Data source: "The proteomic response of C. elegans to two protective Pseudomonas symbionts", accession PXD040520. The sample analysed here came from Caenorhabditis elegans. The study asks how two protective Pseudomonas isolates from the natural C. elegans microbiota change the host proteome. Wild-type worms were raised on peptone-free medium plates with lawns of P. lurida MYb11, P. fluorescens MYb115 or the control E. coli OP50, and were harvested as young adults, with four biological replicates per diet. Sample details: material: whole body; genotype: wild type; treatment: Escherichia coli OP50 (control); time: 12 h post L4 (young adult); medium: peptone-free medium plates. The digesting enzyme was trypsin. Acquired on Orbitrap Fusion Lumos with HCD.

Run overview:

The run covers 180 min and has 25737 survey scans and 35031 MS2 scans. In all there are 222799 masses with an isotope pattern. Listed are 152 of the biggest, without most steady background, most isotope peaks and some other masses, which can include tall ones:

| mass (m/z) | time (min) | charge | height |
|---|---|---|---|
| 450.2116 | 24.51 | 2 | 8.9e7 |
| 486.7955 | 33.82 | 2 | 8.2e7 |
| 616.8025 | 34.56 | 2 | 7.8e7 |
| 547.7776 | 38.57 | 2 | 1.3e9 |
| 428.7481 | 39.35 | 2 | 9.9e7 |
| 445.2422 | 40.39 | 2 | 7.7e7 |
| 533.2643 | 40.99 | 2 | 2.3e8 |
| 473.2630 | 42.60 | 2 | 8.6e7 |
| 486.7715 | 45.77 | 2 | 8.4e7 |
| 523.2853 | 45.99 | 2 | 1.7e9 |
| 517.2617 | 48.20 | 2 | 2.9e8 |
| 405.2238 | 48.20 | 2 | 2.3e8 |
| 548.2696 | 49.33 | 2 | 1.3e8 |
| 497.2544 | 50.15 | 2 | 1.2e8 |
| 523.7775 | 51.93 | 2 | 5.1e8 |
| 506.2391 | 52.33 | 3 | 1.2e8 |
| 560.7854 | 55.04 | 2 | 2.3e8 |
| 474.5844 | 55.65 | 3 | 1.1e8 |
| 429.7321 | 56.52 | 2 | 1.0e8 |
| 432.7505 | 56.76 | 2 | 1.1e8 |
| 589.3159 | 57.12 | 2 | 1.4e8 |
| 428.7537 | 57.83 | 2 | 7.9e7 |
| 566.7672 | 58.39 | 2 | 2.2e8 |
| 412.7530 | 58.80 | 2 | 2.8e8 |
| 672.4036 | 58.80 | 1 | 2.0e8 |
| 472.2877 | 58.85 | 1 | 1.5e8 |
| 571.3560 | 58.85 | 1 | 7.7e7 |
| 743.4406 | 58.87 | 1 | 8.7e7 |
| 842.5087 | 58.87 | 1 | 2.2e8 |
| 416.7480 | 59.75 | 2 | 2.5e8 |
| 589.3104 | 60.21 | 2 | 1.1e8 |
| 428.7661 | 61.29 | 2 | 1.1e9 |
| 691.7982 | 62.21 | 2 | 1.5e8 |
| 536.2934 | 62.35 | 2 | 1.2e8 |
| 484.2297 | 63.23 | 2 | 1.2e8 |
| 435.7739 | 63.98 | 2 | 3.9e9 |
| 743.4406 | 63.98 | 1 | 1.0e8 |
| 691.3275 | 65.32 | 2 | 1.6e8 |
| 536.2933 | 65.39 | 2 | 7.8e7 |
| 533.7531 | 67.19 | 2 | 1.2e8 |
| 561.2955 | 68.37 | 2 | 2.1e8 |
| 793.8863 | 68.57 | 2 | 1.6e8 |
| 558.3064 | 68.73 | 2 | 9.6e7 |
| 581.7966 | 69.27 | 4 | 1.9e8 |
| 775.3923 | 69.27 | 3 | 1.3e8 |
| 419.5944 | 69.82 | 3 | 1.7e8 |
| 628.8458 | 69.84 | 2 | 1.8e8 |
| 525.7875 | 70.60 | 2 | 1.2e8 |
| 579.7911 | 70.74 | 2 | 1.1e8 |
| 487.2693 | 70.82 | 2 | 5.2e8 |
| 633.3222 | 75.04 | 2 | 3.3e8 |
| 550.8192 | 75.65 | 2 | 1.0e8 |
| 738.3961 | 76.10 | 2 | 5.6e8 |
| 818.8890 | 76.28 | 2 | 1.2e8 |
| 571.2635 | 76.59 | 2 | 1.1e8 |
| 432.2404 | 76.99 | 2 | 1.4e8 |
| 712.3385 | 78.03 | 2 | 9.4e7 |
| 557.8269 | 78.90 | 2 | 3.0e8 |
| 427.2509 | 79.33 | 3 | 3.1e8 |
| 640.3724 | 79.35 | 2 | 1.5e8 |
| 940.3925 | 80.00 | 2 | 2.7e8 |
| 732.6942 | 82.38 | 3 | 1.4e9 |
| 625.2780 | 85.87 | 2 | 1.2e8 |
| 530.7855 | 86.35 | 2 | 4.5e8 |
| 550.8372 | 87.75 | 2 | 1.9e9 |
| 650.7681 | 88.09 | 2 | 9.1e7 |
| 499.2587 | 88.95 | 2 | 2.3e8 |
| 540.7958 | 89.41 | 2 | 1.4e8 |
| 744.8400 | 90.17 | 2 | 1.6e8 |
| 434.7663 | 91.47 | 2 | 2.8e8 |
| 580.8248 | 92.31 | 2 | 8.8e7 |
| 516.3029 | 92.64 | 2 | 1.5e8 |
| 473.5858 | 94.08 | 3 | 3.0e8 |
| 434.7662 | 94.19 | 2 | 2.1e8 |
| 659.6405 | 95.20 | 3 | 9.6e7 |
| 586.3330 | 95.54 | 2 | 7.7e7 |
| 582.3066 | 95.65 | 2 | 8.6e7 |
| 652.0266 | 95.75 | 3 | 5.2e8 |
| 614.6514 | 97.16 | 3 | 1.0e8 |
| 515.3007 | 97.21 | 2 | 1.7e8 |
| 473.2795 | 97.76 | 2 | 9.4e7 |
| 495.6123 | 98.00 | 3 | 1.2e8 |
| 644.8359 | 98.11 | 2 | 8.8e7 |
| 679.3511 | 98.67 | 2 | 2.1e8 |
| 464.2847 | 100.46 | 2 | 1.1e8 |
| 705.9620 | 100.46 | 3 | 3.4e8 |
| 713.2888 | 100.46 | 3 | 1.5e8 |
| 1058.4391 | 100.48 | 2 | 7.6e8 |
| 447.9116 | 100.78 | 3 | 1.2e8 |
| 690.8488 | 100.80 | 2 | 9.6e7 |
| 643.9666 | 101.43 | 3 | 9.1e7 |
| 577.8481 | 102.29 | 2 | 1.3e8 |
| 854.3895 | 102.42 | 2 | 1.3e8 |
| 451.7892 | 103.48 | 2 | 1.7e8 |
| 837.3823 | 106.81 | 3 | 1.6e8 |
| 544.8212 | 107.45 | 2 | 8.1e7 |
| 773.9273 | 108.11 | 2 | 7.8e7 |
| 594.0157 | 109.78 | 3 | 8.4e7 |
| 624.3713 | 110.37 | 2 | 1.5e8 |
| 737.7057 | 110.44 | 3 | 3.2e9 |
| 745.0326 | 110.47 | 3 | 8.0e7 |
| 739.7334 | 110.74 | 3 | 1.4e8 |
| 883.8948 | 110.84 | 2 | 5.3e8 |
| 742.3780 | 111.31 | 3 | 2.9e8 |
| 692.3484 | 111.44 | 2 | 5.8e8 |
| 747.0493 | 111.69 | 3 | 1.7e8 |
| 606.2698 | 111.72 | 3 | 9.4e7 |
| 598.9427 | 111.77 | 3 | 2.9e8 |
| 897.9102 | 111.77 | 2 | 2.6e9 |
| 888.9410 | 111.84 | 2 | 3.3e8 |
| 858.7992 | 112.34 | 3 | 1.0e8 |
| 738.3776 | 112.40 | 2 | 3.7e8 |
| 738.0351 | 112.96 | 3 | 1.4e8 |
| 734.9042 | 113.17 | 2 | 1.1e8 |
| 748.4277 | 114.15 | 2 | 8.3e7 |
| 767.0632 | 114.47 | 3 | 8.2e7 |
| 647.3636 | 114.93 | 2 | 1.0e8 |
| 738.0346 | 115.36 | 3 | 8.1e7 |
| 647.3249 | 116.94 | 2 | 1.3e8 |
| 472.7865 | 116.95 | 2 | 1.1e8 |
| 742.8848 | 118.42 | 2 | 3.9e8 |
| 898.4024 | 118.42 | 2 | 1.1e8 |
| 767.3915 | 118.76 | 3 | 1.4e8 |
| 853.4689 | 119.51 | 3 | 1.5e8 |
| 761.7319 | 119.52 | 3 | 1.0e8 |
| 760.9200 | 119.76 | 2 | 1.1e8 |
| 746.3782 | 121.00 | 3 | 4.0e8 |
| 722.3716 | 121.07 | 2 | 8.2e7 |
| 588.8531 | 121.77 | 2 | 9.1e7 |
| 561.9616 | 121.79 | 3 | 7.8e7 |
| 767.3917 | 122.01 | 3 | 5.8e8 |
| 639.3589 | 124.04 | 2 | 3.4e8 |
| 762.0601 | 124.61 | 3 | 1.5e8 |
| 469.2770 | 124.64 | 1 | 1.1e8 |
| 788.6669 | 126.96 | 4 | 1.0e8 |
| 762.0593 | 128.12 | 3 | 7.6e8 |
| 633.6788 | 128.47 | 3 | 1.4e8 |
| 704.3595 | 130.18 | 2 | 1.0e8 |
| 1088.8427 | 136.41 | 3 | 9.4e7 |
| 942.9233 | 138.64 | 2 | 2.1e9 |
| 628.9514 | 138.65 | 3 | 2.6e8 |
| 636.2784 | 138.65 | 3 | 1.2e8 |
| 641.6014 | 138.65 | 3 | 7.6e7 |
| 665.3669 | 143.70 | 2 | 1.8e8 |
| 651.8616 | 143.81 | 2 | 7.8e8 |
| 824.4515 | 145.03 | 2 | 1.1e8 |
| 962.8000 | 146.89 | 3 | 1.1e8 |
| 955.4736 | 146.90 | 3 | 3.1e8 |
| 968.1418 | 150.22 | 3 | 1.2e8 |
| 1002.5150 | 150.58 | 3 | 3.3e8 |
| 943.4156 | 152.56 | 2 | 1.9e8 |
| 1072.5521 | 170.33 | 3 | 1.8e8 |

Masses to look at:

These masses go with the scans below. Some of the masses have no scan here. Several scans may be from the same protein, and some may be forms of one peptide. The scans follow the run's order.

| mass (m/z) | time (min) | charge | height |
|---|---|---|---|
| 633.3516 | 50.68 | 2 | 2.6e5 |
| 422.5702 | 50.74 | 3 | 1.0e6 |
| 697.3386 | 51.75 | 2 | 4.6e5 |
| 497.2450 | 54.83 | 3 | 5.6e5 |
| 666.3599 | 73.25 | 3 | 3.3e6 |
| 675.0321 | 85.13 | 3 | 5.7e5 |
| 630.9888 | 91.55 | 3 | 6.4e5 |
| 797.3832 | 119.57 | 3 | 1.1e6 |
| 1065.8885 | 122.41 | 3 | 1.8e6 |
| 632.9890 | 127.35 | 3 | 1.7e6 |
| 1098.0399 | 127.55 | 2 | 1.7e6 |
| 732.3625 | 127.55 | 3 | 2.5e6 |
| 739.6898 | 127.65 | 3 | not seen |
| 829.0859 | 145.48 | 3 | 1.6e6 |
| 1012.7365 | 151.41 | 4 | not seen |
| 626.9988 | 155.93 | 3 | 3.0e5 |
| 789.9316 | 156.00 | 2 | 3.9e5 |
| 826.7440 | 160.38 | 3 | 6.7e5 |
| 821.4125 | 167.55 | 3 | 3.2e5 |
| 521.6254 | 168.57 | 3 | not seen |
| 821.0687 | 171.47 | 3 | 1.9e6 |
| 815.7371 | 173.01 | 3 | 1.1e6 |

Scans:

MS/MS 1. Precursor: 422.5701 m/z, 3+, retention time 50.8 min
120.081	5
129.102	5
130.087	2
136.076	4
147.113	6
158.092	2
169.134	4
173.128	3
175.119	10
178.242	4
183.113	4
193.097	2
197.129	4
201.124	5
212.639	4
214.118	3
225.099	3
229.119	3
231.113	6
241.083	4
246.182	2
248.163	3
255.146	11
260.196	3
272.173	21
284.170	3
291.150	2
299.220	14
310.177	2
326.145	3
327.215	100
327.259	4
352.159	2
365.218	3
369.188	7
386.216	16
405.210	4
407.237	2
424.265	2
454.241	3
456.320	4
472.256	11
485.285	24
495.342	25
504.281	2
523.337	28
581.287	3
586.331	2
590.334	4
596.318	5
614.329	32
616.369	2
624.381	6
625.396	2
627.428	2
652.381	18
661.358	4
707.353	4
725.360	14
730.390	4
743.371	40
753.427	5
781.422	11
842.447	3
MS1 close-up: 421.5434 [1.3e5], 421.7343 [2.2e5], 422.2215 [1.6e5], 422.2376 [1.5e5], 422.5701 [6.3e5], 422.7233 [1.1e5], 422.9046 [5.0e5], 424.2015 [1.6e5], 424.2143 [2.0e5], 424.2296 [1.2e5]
First choice: RGIPVEEVNPR
Probability correct: 99%
Assignments:
| m/z | ion |
|---|---|
| 175.119 | y1 |
| 272.173 | y2 |
| 386.216 | y3 |
| 485.285 | y4 |
| 614.329 | y5 |
| 743.371 | y6 |
| 842.447 | y7 |
| 327.215 | b3 |
| 424.265 | b4 |
| 212.639 | b4++ |
| 523.337 | b5 |
| 652.381 | b6 |
| 781.422 | b7 |
| 158.092 | y1-NH3 |
| 255.146 | y2-NH3 |
| 369.188 | y3-NH3 |
| 596.318 | y5-H2O |
| 725.360 | y6-H2O |
| 407.237 | b4-NH3 |
| 299.220 | a3 |
| 495.342 | a5 |
| 624.381 | a6 |
| 753.427 | a7 |
| 169.134 | internal PV-CO |
| 197.129 | internal PV |
| 201.124 | internal VE-CO |
| 214.118 | internal VN |
| 229.119 | internal VE |

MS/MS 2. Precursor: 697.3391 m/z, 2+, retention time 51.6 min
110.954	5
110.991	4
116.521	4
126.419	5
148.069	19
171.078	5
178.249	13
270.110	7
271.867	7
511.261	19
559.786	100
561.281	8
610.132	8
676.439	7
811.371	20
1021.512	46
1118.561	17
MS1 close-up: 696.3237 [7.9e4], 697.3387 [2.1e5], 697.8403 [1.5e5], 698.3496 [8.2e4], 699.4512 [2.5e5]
First choice: STSPPLSYGQSNR
Probability correct: 90%
Assignments:
| m/z | ion |
|---|---|
| 561.281 | y5 |
| 811.371 | y7 |
| 1021.512 | y9 |
| 511.261 | y9++ |
| 1118.561 | y10 |
| 559.786 | y10++ |
| 171.078 | b2-H2O |

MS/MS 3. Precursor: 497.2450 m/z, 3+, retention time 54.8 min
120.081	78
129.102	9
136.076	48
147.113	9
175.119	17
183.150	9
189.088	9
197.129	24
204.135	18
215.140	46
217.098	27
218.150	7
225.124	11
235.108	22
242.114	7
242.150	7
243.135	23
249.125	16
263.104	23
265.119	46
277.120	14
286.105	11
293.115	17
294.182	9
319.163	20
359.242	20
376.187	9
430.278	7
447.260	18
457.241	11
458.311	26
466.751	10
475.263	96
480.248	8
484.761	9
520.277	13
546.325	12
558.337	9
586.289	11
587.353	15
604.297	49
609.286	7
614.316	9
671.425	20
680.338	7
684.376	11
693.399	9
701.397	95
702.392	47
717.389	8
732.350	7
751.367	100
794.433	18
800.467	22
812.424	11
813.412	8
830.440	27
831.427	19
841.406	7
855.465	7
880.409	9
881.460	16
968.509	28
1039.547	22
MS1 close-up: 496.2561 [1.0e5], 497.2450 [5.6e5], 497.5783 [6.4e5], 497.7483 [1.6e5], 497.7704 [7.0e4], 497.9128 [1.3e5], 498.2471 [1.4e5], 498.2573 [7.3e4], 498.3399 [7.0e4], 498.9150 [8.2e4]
First choice: FDSTASSTFVKN[Deamidated]GK
Probability correct: 99%
Assignments:
| m/z | ion |
|---|---|
| 147.113 | y1 |
| 204.135 | y2 |
| 319.163 | y3 |
| 447.260 | y4 |
| 546.325 | y5 |
| 693.399 | y6 |
| 968.509 | y9 |
| 484.761 | y9++ |
| 1039.547 | y10 |
| 520.277 | y10++ |
| 614.316 | y12++ |
| 263.104 | b2 |
| 586.289 | b11++ |
| 129.102 | y1-H2O |
| 235.108 | a2 |
| 120.081 | immonium F |

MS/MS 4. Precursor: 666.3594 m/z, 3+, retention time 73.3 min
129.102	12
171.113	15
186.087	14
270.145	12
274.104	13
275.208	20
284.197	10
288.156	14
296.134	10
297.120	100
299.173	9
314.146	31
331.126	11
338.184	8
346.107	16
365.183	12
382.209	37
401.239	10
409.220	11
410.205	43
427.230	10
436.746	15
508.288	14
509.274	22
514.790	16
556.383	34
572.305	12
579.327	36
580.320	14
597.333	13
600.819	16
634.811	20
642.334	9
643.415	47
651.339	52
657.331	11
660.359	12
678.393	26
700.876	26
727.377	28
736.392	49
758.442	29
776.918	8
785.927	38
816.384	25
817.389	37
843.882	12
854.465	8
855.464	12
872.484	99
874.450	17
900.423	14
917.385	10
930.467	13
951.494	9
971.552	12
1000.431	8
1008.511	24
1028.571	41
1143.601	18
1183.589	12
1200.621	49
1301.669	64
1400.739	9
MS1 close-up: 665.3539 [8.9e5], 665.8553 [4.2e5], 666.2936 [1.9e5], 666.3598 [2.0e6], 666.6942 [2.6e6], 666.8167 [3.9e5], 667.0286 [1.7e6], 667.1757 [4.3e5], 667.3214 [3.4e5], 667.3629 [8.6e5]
First choice: QGQIVAVTGDGVNDSPALKK
Probability correct: 99%
Assignments:
| m/z | ion |
|---|---|
| 275.208 | y2 |
| 556.383 | y5 |
| 643.415 | y6 |
| 758.442 | y7 |
| 872.484 | y8 |
| 436.746 | y8++ |
| 971.552 | y9 |
| 1028.571 | y10 |
| 514.790 | y10++ |
| 1143.601 | y11 |
| 572.305 | y11++ |
| 1200.621 | y12 |
| 600.819 | y12++ |
| 1301.669 | y13 |
| 651.339 | y13++ |
| 1400.739 | y14 |
| 700.876 | y14++ |
| 736.392 | y15++ |
| 785.927 | y16++ |
| 186.087 | b2 |
| 314.146 | b3 |
| 427.230 | b4 |
| 597.333 | b6 |
| 129.102 | y1-H2O |
| 855.464 | y8-NH3 |
| 1183.589 | y12-NH3 |
| 642.334 | y13-H2O++ |
| 776.918 | y16-H2O++ |
| 296.134 | b3-H2O |
| 297.120 | b3-NH3 |
| 409.220 | b4-H2O |
| 410.205 | b4-NH3 |
| 508.288 | b5-H2O |
| 509.274 | b5-NH3 |
| 579.327 | b6-H2O |
| 678.393 | b7-H2O |
| 951.494 | b10-H2O |
| 1008.511 | b11-H2O |
| 660.359 | precursor-H2O+++ |
| 171.113 | internal VA |
| 274.104 | internal TGD |
| 284.197 | internal IVA |
| 299.173 | internal GQI |
| 331.126 | internal TGDG |

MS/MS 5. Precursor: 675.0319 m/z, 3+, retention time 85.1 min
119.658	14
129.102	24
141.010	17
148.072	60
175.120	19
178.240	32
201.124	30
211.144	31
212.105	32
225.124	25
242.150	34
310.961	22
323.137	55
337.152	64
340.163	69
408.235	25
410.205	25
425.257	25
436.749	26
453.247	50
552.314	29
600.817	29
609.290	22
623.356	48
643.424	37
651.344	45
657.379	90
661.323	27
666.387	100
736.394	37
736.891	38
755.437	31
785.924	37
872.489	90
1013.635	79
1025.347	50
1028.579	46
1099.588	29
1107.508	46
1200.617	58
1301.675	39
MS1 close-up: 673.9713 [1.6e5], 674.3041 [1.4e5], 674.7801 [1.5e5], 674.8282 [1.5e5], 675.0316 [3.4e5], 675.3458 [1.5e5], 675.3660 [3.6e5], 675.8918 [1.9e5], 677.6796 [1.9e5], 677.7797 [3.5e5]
Compared with scan 4, the neutral mass is about 26.02 Da heavier. Shared peaks include that scan's y8++, y10, y12, y12++, y13, y13++, y15++ and y16++. Shifted by that mass: scan 4's b2 to 212.105, b3 to 340.163, b4 to 453.247, b6 to 623.356.
First choice: [Delta:H(2)C(2)]-QGQIVAVTGDGVNDSPALKK
Probability correct: 90%
Assignments:
| m/z | ion |
|---|---|
| 643.424 | y6 |
| 872.489 | y8 |
| 436.749 | y8++ |
| 1028.579 | y10 |
| 1200.617 | y12 |
| 600.817 | y12++ |
| 1301.675 | y13 |
| 651.344 | y13++ |
| 736.394 | y15++ |
| 785.924 | y16++ |
| 212.105 | b2 |
| 340.163 | b3 |
| 453.247 | b4 |
| 552.314 | b5 |
| 623.356 | b6 |
| 129.102 | y1-H2O |
| 323.137 | b3-NH3 |
| 201.124 | internal VT |
| 242.150 | internal QI |
| 736.891 | y15++ isotope |

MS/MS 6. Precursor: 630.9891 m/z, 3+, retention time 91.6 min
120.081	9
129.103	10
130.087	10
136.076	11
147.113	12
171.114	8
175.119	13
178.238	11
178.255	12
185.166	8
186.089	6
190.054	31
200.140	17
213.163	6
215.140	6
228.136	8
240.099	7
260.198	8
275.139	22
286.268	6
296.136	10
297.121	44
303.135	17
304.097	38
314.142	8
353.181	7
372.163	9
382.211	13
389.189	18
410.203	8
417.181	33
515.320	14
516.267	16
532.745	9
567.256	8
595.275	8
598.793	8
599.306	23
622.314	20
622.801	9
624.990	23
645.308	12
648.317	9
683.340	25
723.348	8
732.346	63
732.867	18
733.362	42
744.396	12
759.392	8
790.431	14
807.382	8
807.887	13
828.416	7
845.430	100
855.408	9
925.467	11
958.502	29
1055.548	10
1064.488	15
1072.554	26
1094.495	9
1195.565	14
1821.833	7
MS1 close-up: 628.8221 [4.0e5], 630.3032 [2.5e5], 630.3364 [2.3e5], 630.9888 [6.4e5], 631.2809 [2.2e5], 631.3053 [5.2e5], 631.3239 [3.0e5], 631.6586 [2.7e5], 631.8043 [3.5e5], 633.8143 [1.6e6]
Against scan 4, the neutral mass is about 106.11 Da lighter. Shared peaks include scan 4's b2 and b3. Moved by the same mass, divided by the ion's charge: that scan's y12 to 1094.495 (y11 here), y13 to 1195.565 (y12 here), y15++ to 683.340 (y14++ here), y16++ to 732.867 (y15++ here).
First choice: QGQIVAVTGDGVNDSPALK plus a sodium ion in place of a proton (+21.982 Da), site not determined
Probability correct: 90%
Assignments:
| m/z | ion |
|---|---|
| 147.113 | y1 |
| 260.198 | y2 |
| 515.320 | y5 |
| 744.396 | y7 |
| 1094.495 | y11 |
| 1195.565 | y12 |
| 683.340 | y14++ |
| 732.867 | y15++ |
| 186.089 | b2 |
| 314.142 | b3 |
| 129.103 | y1-H2O |
| 130.087 | y1-NH3 |
| 296.136 | b3-H2O |
| 297.121 | b3-NH3 |
| 410.203 | b4-NH3 |
| 624.990 | precursor-H2O+++ |

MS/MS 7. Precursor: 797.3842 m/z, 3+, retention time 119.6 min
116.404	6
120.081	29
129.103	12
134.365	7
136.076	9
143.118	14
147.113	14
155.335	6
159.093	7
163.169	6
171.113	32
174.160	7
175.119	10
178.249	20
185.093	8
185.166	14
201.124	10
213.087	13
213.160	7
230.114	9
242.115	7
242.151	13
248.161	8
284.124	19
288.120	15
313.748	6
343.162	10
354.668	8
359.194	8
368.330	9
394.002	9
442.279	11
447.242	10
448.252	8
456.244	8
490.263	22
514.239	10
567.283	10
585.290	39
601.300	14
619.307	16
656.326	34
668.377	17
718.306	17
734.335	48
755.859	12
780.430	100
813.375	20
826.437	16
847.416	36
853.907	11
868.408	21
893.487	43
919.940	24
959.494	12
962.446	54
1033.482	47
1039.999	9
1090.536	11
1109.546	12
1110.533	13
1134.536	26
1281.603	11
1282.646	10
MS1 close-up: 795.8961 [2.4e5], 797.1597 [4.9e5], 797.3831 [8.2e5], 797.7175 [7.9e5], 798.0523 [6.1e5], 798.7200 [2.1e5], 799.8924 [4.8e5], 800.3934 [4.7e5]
First choice: AVAPSSALEPDAFTADLDENQTK
Probability correct: 99%
Assignments:
| m/z | ion |
|---|---|
| 147.113 | y1 |
| 248.161 | y2 |
| 490.263 | y4 |
| 619.307 | y5 |
| 734.335 | y6 |
| 847.416 | y7 |
| 962.446 | y8 |
| 1033.482 | y9 |
| 1134.536 | y10 |
| 1281.603 | y11 |
| 1110.533 | y21++ |
| 171.113 | b2 |
| 242.151 | b3 |
| 826.437 | b9 |
| 1109.546 | b12 |
| 129.103 | y1-H2O |
| 359.194 | y3-NH3 |
| 601.300 | y5-H2O |
| 143.118 | a2 |
| 284.124 | internal PDA |
| 288.120 | internal TAD |
| 343.162 | internal APSS |
| 456.244 | internal PSSAL |
| 585.290 | internal PSSALE |
| 120.081 | immonium F |

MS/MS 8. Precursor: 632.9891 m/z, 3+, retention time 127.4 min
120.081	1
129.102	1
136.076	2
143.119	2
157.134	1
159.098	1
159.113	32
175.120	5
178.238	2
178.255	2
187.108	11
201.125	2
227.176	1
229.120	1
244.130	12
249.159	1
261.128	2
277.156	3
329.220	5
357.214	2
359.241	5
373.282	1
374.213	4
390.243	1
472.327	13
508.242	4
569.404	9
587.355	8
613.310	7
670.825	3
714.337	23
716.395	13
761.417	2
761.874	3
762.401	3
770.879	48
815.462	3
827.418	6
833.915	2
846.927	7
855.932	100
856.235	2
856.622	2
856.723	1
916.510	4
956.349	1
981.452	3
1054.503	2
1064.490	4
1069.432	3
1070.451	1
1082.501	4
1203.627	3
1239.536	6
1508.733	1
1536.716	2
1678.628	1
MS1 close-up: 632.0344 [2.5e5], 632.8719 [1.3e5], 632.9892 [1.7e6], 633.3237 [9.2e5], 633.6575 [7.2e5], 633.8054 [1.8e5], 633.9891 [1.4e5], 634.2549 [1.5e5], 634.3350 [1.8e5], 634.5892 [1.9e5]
First choice: SVGIISDGTETVEDIAIR with a sodium ion in place of a proton (+21.982 Da); the site is not settled
Probability correct: 90%
Assignments:
| m/z | ion |
|---|---|
| 175.120 | y1 |
| 359.241 | y3 |
| 472.327 | y4 |
| 587.355 | y5 |
| 716.395 | y6 |
| 815.462 | y7 |
| 916.510 | y8 |
| 613.310 | y11++ |
| 670.825 | y12++ |
| 714.337 | y13++ |
| 770.879 | y14++ |
| 827.418 | y15++ |
| 855.932 | y16++ |
| 187.108 | b2 |
| 244.130 | b3 |
| 357.214 | b4 |
| 981.452 | b10 |
| 1082.501 | b11 |
| 761.874 | y14-H2O++ |
| 846.927 | y16-H2O++ |
| 1064.490 | b11-H2O |
| 159.113 | a2 |
| 329.220 | a4 |
| 1054.503 | a11 |
| 201.125 | internal IS |
| 227.176 | internal II |
| 229.120 | internal VE |

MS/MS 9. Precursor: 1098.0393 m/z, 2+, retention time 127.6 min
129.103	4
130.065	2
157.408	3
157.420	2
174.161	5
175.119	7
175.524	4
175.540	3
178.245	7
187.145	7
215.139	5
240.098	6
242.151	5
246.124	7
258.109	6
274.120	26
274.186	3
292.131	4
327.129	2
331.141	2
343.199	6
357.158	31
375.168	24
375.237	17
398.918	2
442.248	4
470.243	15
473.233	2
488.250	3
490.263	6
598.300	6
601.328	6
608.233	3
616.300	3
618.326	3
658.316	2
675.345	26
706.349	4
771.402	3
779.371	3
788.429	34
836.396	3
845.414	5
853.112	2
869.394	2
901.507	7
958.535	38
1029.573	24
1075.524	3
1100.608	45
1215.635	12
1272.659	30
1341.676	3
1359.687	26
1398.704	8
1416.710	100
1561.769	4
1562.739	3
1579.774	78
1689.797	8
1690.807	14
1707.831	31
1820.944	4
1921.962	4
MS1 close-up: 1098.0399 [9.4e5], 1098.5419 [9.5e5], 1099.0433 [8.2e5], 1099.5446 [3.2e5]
First choice: SWTIQYGSGDAAGILGQDTVR
Probability correct: 99%
Assignments:
| m/z | ion |
|---|---|
| 175.119 | y1 |
| 274.186 | y2 |
| 375.237 | y3 |
| 490.263 | y4 |
| 618.326 | y5 |
| 675.345 | y6 |
| 788.429 | y7 |
| 901.507 | y8 |
| 958.535 | y9 |
| 1029.573 | y10 |
| 1100.608 | y11 |
| 1215.635 | y12 |
| 1272.659 | y13 |
| 1359.687 | y14 |
| 1416.710 | y15 |
| 1579.774 | y16 |
| 1707.831 | y17 |
| 1921.962 | y19 |
| 274.120 | b2 |
| 375.168 | b3 |
| 488.250 | b4 |
| 779.371 | b6 |
| 836.396 | b7 |
| 473.233 | y4-NH3 |
| 658.316 | y6-NH3 |
| 771.402 | y7-NH3 |
| 1341.676 | y14-H2O |
| 1398.704 | y15-H2O |
| 1561.769 | y16-H2O |
| 1562.739 | y16-NH3 |
| 1690.807 | y17-NH3 |
| 845.414 | y17-H2O++ |
| 357.158 | b3-H2O |
| 470.243 | b4-H2O |
| 598.300 | b5-H2O |
| 246.124 | a2 |
| 187.145 | internal TI-CO |
| 215.139 | internal TI |
| 242.151 | internal IQ |
| 258.109 | internal DAA |
| 292.131 | internal QY |
| 343.199 | internal TIQ |

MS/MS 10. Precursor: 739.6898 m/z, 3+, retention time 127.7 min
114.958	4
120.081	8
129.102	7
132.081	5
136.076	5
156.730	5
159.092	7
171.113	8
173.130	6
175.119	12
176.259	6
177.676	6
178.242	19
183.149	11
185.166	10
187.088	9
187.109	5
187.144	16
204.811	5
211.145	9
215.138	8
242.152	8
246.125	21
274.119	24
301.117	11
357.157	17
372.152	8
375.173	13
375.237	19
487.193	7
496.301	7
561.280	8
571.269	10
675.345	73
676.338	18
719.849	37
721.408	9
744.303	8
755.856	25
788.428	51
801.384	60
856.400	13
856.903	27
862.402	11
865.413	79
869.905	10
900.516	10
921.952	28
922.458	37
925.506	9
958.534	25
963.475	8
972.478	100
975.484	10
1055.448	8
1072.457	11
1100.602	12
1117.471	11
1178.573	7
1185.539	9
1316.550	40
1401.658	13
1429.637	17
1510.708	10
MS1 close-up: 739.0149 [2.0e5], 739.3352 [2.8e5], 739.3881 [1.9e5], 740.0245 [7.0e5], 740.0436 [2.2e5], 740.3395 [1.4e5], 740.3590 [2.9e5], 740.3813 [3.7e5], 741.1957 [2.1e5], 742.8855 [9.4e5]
Compared with scan 9, this peptide measures about 21.98 Da heavier. The peaks in common include scan 9's b2, b3, y1, y3, y6, y7, y9 and y11.
First choice: SWTIQYGSGDAAGILGQDTVR plus a sodium ion in place of a proton (+21.982 Da), site not determined
Probability correct: 90%
Assignments:
| m/z | ion |
|---|---|
| 175.119 | y1 |
| 375.237 | y3 |
| 675.345 | y6 |
| 788.428 | y7 |
| 958.534 | y9 |
| 1100.602 | y11 |
| 719.849 | y15++ |
| 801.384 | y16++ |
| 865.413 | y17++ |
| 921.952 | y18++ |
| 972.478 | y19++ |
| 274.119 | b2 |
| 375.173 | b3 |
| 1117.471 | b10 |
| 1316.550 | b13 |
| 1429.637 | b14 |
| 856.400 | y17-H2O++ |
| 856.903 | y17-NH3++ |
| 963.475 | y19-H2O++ |
| 357.157 | b3-H2O |
| 246.125 | a2 |
| 171.113 | internal GI |
| 187.144 | internal TI-CO |
| 215.138 | internal TI |
| 242.152 | internal IQ |
| 301.117 | internal GQD |
| 136.076 | immonium Y |
| 159.092 | immonium W |
| 922.458 | y18++ isotope |

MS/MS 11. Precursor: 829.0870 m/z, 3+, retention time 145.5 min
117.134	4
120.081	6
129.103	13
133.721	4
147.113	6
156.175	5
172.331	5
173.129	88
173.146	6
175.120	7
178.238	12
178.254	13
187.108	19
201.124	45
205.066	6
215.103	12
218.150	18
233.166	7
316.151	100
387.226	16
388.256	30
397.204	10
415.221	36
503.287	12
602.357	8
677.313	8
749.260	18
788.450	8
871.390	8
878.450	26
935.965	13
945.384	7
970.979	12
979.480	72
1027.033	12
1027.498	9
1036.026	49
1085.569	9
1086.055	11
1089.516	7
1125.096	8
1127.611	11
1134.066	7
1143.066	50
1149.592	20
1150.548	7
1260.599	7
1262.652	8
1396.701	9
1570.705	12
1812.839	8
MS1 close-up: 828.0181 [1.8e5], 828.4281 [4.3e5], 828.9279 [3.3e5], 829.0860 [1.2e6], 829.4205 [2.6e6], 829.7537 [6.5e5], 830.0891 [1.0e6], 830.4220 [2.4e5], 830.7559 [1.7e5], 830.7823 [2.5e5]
First choice: unidentified

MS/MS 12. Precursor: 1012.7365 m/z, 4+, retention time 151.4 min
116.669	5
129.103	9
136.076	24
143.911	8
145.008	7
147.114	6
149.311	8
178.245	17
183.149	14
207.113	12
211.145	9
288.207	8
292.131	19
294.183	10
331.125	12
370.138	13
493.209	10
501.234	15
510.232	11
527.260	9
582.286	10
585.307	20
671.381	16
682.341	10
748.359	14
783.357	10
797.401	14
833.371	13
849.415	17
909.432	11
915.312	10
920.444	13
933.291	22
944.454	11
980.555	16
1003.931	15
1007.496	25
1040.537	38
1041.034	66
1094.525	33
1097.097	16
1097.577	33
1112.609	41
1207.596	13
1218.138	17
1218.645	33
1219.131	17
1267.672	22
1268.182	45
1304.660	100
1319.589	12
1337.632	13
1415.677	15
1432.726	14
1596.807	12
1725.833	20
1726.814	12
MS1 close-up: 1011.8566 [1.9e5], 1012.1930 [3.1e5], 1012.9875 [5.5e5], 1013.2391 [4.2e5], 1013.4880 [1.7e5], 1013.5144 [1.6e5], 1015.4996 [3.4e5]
First choice: GAANNVGGGVFTYGAIDTTNC[Carbamidomethyl]GALVAYQPLSSATYYQFK at M+1
Probability correct: 90%
Assignments:
| m/z | ion |
|---|---|
| 147.114 | y1 |
| 294.183 | y2 |
| 585.307 | y4 |
| 748.359 | y5 |
| 849.415 | y6 |
| 920.444 | y7 |
| 1007.496 | y8 |
| 1094.525 | y9 |
| 1207.596 | y10 |
| 1304.660 | y11 |
| 1432.726 | y12 |
| 527.260 | b6 |
| 797.401 | b10 |
| 944.454 | b11 |
| 129.103 | y1-H2O |
| 1415.677 | y12-NH3 |
| 510.232 | b6-NH3 |
| 1319.589 | b15-NH3 |
| 292.131 | internal YGA |
| 136.076 | immonium Y |

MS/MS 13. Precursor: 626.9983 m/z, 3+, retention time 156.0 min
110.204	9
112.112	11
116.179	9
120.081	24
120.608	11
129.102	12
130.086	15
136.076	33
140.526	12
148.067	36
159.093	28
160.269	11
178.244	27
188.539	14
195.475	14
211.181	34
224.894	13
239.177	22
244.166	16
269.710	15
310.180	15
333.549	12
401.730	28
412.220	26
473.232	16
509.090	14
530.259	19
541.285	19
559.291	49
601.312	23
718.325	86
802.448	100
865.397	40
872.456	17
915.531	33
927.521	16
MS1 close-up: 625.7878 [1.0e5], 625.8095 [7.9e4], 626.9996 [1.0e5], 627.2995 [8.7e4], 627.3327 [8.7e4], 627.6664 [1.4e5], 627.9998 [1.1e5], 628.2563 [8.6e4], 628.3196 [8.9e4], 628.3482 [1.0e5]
First choice: [Delta:H(2)C(2)]-VLGFC[Carbamidomethyl]DFVLPADKFPK
Probability correct: 40%
Lower-ranked matches: anything else 60%
Assignments:
| m/z | ion |
|---|---|
| 244.166 | y2 |
| 802.448 | y7 |
| 401.730 | y7++ |
| 915.531 | y8 |
| 239.177 | b2 |
| 718.325 | b6 |
| 865.397 | b7 |
| 129.102 | y1-H2O |
| 130.086 | y1-NH3 |
| 211.181 | a2 |
| 412.220 | internal PADK |
| 559.291 | internal PADKF |
| 120.081 | immonium F |

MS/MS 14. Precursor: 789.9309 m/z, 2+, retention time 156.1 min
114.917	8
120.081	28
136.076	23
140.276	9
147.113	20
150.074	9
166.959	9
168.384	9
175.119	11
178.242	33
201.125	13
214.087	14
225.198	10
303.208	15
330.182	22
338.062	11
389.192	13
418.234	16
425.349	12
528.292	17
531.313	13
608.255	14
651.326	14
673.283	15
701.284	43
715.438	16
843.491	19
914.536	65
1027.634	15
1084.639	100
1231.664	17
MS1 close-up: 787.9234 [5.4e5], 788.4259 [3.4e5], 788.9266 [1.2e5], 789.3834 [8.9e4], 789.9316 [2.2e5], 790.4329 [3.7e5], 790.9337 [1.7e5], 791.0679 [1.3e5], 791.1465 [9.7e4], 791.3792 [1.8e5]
First choice: VTFM[Oxidation]GLAQALLDGVK
Probability correct: 99%
Assignments:
| m/z | ion |
|---|---|
| 147.113 | y1 |
| 303.208 | y3 |
| 418.234 | y4 |
| 531.313 | y5 |
| 715.438 | y7 |
| 843.491 | y8 |
| 914.536 | y9 |
| 1027.634 | y10 |
| 1084.639 | y11 |
| 1231.664 | y12 |
| 201.125 | b2 |
| 330.182 | b3-H2O |
| 120.081 | immonium F |

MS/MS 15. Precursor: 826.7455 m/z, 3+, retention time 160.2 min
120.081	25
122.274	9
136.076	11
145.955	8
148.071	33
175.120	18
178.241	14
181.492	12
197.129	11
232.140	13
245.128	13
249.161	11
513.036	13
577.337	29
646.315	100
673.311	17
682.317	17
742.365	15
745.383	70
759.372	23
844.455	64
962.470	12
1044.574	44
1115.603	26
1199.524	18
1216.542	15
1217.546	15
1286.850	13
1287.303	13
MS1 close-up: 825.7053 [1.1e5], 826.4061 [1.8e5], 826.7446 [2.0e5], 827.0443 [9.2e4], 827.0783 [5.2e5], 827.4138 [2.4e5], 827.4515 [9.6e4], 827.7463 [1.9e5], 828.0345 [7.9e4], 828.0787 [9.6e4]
First choice: QAADM[Oxidation]ILLDDNFASIVVGVEEGR
Probability correct: 90%
Assignments:
| m/z | ion |
|---|---|
| 175.120 | y1 |
| 232.140 | y2 |
| 646.315 | y6 |
| 745.383 | y7 |
| 844.455 | y8 |
| 1044.574 | y10 |
| 1115.603 | y11 |
| 759.372 | b7 |
| 1216.542 | b11 |
| 1199.524 | b11-NH3 |
| 120.081 | immonium F |
| 1217.546 | b11 isotope |

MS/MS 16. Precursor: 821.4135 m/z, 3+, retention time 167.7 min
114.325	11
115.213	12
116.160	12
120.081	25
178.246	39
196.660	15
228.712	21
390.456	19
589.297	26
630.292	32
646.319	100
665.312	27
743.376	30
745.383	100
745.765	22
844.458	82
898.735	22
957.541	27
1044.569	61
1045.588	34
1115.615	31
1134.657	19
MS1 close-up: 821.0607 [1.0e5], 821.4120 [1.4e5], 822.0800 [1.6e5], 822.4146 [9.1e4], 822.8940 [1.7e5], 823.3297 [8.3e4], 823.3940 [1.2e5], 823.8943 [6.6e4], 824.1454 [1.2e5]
Relative to scan 15, the neutral mass is about 16.00 Da lighter. Recurring here: scan 15's y6, y7, y8, y10 and y11. Moved by the same mass: scan 15's b7 to 743.376.
First choice: QAADMILLDDNFASIVVGVEEGR
Probability correct: 90%
Assignments:
| m/z | ion |
|---|---|
| 589.297 | y5 |
| 646.319 | y6 |
| 745.383 | y7 |
| 844.458 | y8 |
| 957.541 | y9 |
| 1044.569 | y10 |
| 1115.615 | y11 |
| 630.292 | b6 |
| 743.376 | b7 |
| 120.081 | immonium F |

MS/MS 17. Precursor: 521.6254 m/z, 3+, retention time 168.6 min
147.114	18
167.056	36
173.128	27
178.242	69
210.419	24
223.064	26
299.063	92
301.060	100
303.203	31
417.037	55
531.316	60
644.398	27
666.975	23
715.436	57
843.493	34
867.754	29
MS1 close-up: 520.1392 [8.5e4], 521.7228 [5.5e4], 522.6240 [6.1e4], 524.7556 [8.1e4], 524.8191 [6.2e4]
Compared with scan 14, the neutral mass is about 15.99 Da lighter. Shared peaks include scan 14's y1, y3, y5, y7 and y8.
First choice: VTFMGLAQALLDGVK
Probability correct: 90%
Assignments:
| m/z | ion |
|---|---|
| 147.114 | y1 |
| 303.203 | y3 |
| 531.316 | y5 |
| 644.398 | y6 |
| 715.436 | y7 |
| 843.493 | y8 |
| 173.128 | a2 |

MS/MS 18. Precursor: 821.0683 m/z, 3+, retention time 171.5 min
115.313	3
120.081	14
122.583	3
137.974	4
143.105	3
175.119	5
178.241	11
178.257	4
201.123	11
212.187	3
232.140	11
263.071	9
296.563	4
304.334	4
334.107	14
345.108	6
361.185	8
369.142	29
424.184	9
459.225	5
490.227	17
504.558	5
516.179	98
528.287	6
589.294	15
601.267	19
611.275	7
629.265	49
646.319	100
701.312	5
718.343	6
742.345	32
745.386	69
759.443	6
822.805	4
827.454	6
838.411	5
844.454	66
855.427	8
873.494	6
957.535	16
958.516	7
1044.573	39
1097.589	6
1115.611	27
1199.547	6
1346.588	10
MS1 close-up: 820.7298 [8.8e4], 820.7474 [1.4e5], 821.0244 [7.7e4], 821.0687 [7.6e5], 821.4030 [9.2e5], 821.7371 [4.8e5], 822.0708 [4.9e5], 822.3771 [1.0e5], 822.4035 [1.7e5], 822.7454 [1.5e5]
Against scan 15, the neutral mass is about 17.03 Da lighter. The peaks in common include that scan's y1, y2, y6, y7, y8, y10 and y11. Moved by the same mass: that scan's b7 to 742.345.
First choice: [Gln->pyro-Glu]-QAADM[Oxidation]ILLDDNFASIVVGVEEGR
Probability correct: 99%
Assignments:
| m/z | ion |
|---|---|
| 175.119 | y1 |
| 232.140 | y2 |
| 361.185 | y3 |
| 490.227 | y4 |
| 589.294 | y5 |
| 646.319 | y6 |
| 745.386 | y7 |
| 844.454 | y8 |
| 957.535 | y9 |
| 1044.573 | y10 |
| 1115.611 | y11 |
| 369.142 | b4 |
| 516.179 | b5 |
| 629.265 | b6 |
| 742.345 | b7 |
| 855.427 | b8 |
| 1346.588 | b12 |
| 1097.589 | y11-H2O |
| 838.411 | b8-NH3 |
| 601.267 | a6 |
| 201.123 | internal SI |
| 263.071 | internal DM[Oxidation] |
| 334.107 | internal ADM[Oxidation] |
| 345.108 | internal DDN |
| 120.081 | immonium F |

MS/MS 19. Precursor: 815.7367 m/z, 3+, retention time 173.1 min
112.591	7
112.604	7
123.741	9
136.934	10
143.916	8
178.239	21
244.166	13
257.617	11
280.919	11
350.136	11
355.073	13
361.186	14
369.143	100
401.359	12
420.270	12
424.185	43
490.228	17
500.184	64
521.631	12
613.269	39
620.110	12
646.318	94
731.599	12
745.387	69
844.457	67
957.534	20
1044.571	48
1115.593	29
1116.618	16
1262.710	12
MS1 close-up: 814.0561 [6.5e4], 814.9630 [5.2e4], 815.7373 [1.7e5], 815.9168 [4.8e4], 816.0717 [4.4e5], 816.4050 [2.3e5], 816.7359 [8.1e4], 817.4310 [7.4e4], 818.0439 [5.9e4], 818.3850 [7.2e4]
Against scan 18, this peptide measures about 15.99 Da lighter. The peaks in common include that scan's b4, y3, y4, y6, y7, y8, y9 and y10. Moved by the same mass: that scan's b5 to 500.184, b6 to 613.269.
First choice: [Gln->pyro-Glu]-QAADMILLDDNFASIVVGVEEGR
Probability correct: 99%
Assignments:
| m/z | ion |
|---|---|
| 361.186 | y3 |
| 490.228 | y4 |
| 646.318 | y6 |
| 745.387 | y7 |
| 844.457 | y8 |
| 957.534 | y9 |
| 1044.571 | y10 |
| 369.143 | b4 |
| 500.184 | b5 |
| 613.269 | b6 |

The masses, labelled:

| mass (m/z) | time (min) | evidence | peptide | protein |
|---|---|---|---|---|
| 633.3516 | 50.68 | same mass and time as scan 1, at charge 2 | RGIPVEEVNPR | eat-6 |
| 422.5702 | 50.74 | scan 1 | RGIPVEEVNPR | eat-6 |
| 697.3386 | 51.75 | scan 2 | STSPPLSYGQSNR | pqn-59 |
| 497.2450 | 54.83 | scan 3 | FDSTASSTFVKN[Deamidated]GK | asp-6 |
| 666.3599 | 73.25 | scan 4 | QGQIVAVTGDGVNDSPALKK | eat-6 |
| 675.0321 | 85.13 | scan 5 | [Delta:H(2)C(2)]-QGQIVAVTGDGVNDSPALKK | eat-6 |
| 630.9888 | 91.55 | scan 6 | QGQIVAVTGDGVNDSPALK, carrying a sodium ion in place of a proton (+21.982 Da) at an undetermined site | eat-6 |
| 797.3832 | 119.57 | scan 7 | AVAPSSALEPDAFTADLDENQTK | pqn-59 |
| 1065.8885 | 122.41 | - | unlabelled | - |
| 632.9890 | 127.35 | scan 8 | SVGIISDGTETVEDIAIR with a sodium ion in place of a proton (+21.982 Da) (unlocalised) | eat-6 |
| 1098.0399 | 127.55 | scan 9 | SWTIQYGSGDAAGILGQDTVR | asp-6 |
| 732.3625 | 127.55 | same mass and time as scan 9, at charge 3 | SWTIQYGSGDAAGILGQDTVR | asp-6 |
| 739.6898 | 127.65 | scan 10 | SWTIQYGSGDAAGILGQDTVR and a sodium ion in place of a proton (+21.982 Da), position not fixed by the fragments | asp-6 |
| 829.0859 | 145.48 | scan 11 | unlabelled | - |
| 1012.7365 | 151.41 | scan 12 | GAANNVGGGVFTYGAIDTTNC[Carbamidomethyl]GALVAYQPLSSATYYQFK at M+1 | asp-6 |
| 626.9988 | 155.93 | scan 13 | [Delta:H(2)C(2)]-VLGFC[Carbamidomethyl]DFVLPADKFPK (only a guess) | eat-6, if the peptide is right |
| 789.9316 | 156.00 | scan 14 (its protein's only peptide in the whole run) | VTFM[Oxidation]GLAQALLDGVK | nduo-1 (rests on one peptide) |
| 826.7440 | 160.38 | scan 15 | QAADM[Oxidation]ILLDDNFASIVVGVEEGR | eat-6 |
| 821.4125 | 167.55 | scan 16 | QAADMILLDDNFASIVVGVEEGR | eat-6 |
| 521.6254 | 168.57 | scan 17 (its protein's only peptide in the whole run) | VTFMGLAQALLDGVK | nduo-1 (rests on one peptide) |
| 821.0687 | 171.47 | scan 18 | [Gln->pyro-Glu]-QAADM[Oxidation]ILLDDNFASIVVGVEEGR | eat-6 |
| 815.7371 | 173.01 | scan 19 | [Gln->pyro-Glu]-QAADMILLDDNFASIVVGVEEGR | eat-6 |

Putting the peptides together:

- Scans 1, 4, 5, 6, 8, 15, 16, 18 and 19: 5 peptides of Sodium/potassium-transporting ATPase subunit alpha (eat-6, P90735). These scans cover residues 603-631, 681-700 and 717-739 of its 996 residues. Scan 13 may belong here too.
- Scans 2 and 7: 2 peptides of Prion-like (glutamine/asparagine-rich) domain bearing protein pqn-59 (pqn-59, O61708). These scans cover residues 170-192 and 433-445 of its 712 residues.
- Scans 3, 9, 10 and 12: 3 peptides of Aspartic protease 6 (asp-6, O01530). These scans cover residues 112-146 and 219-257 of its 389 residues.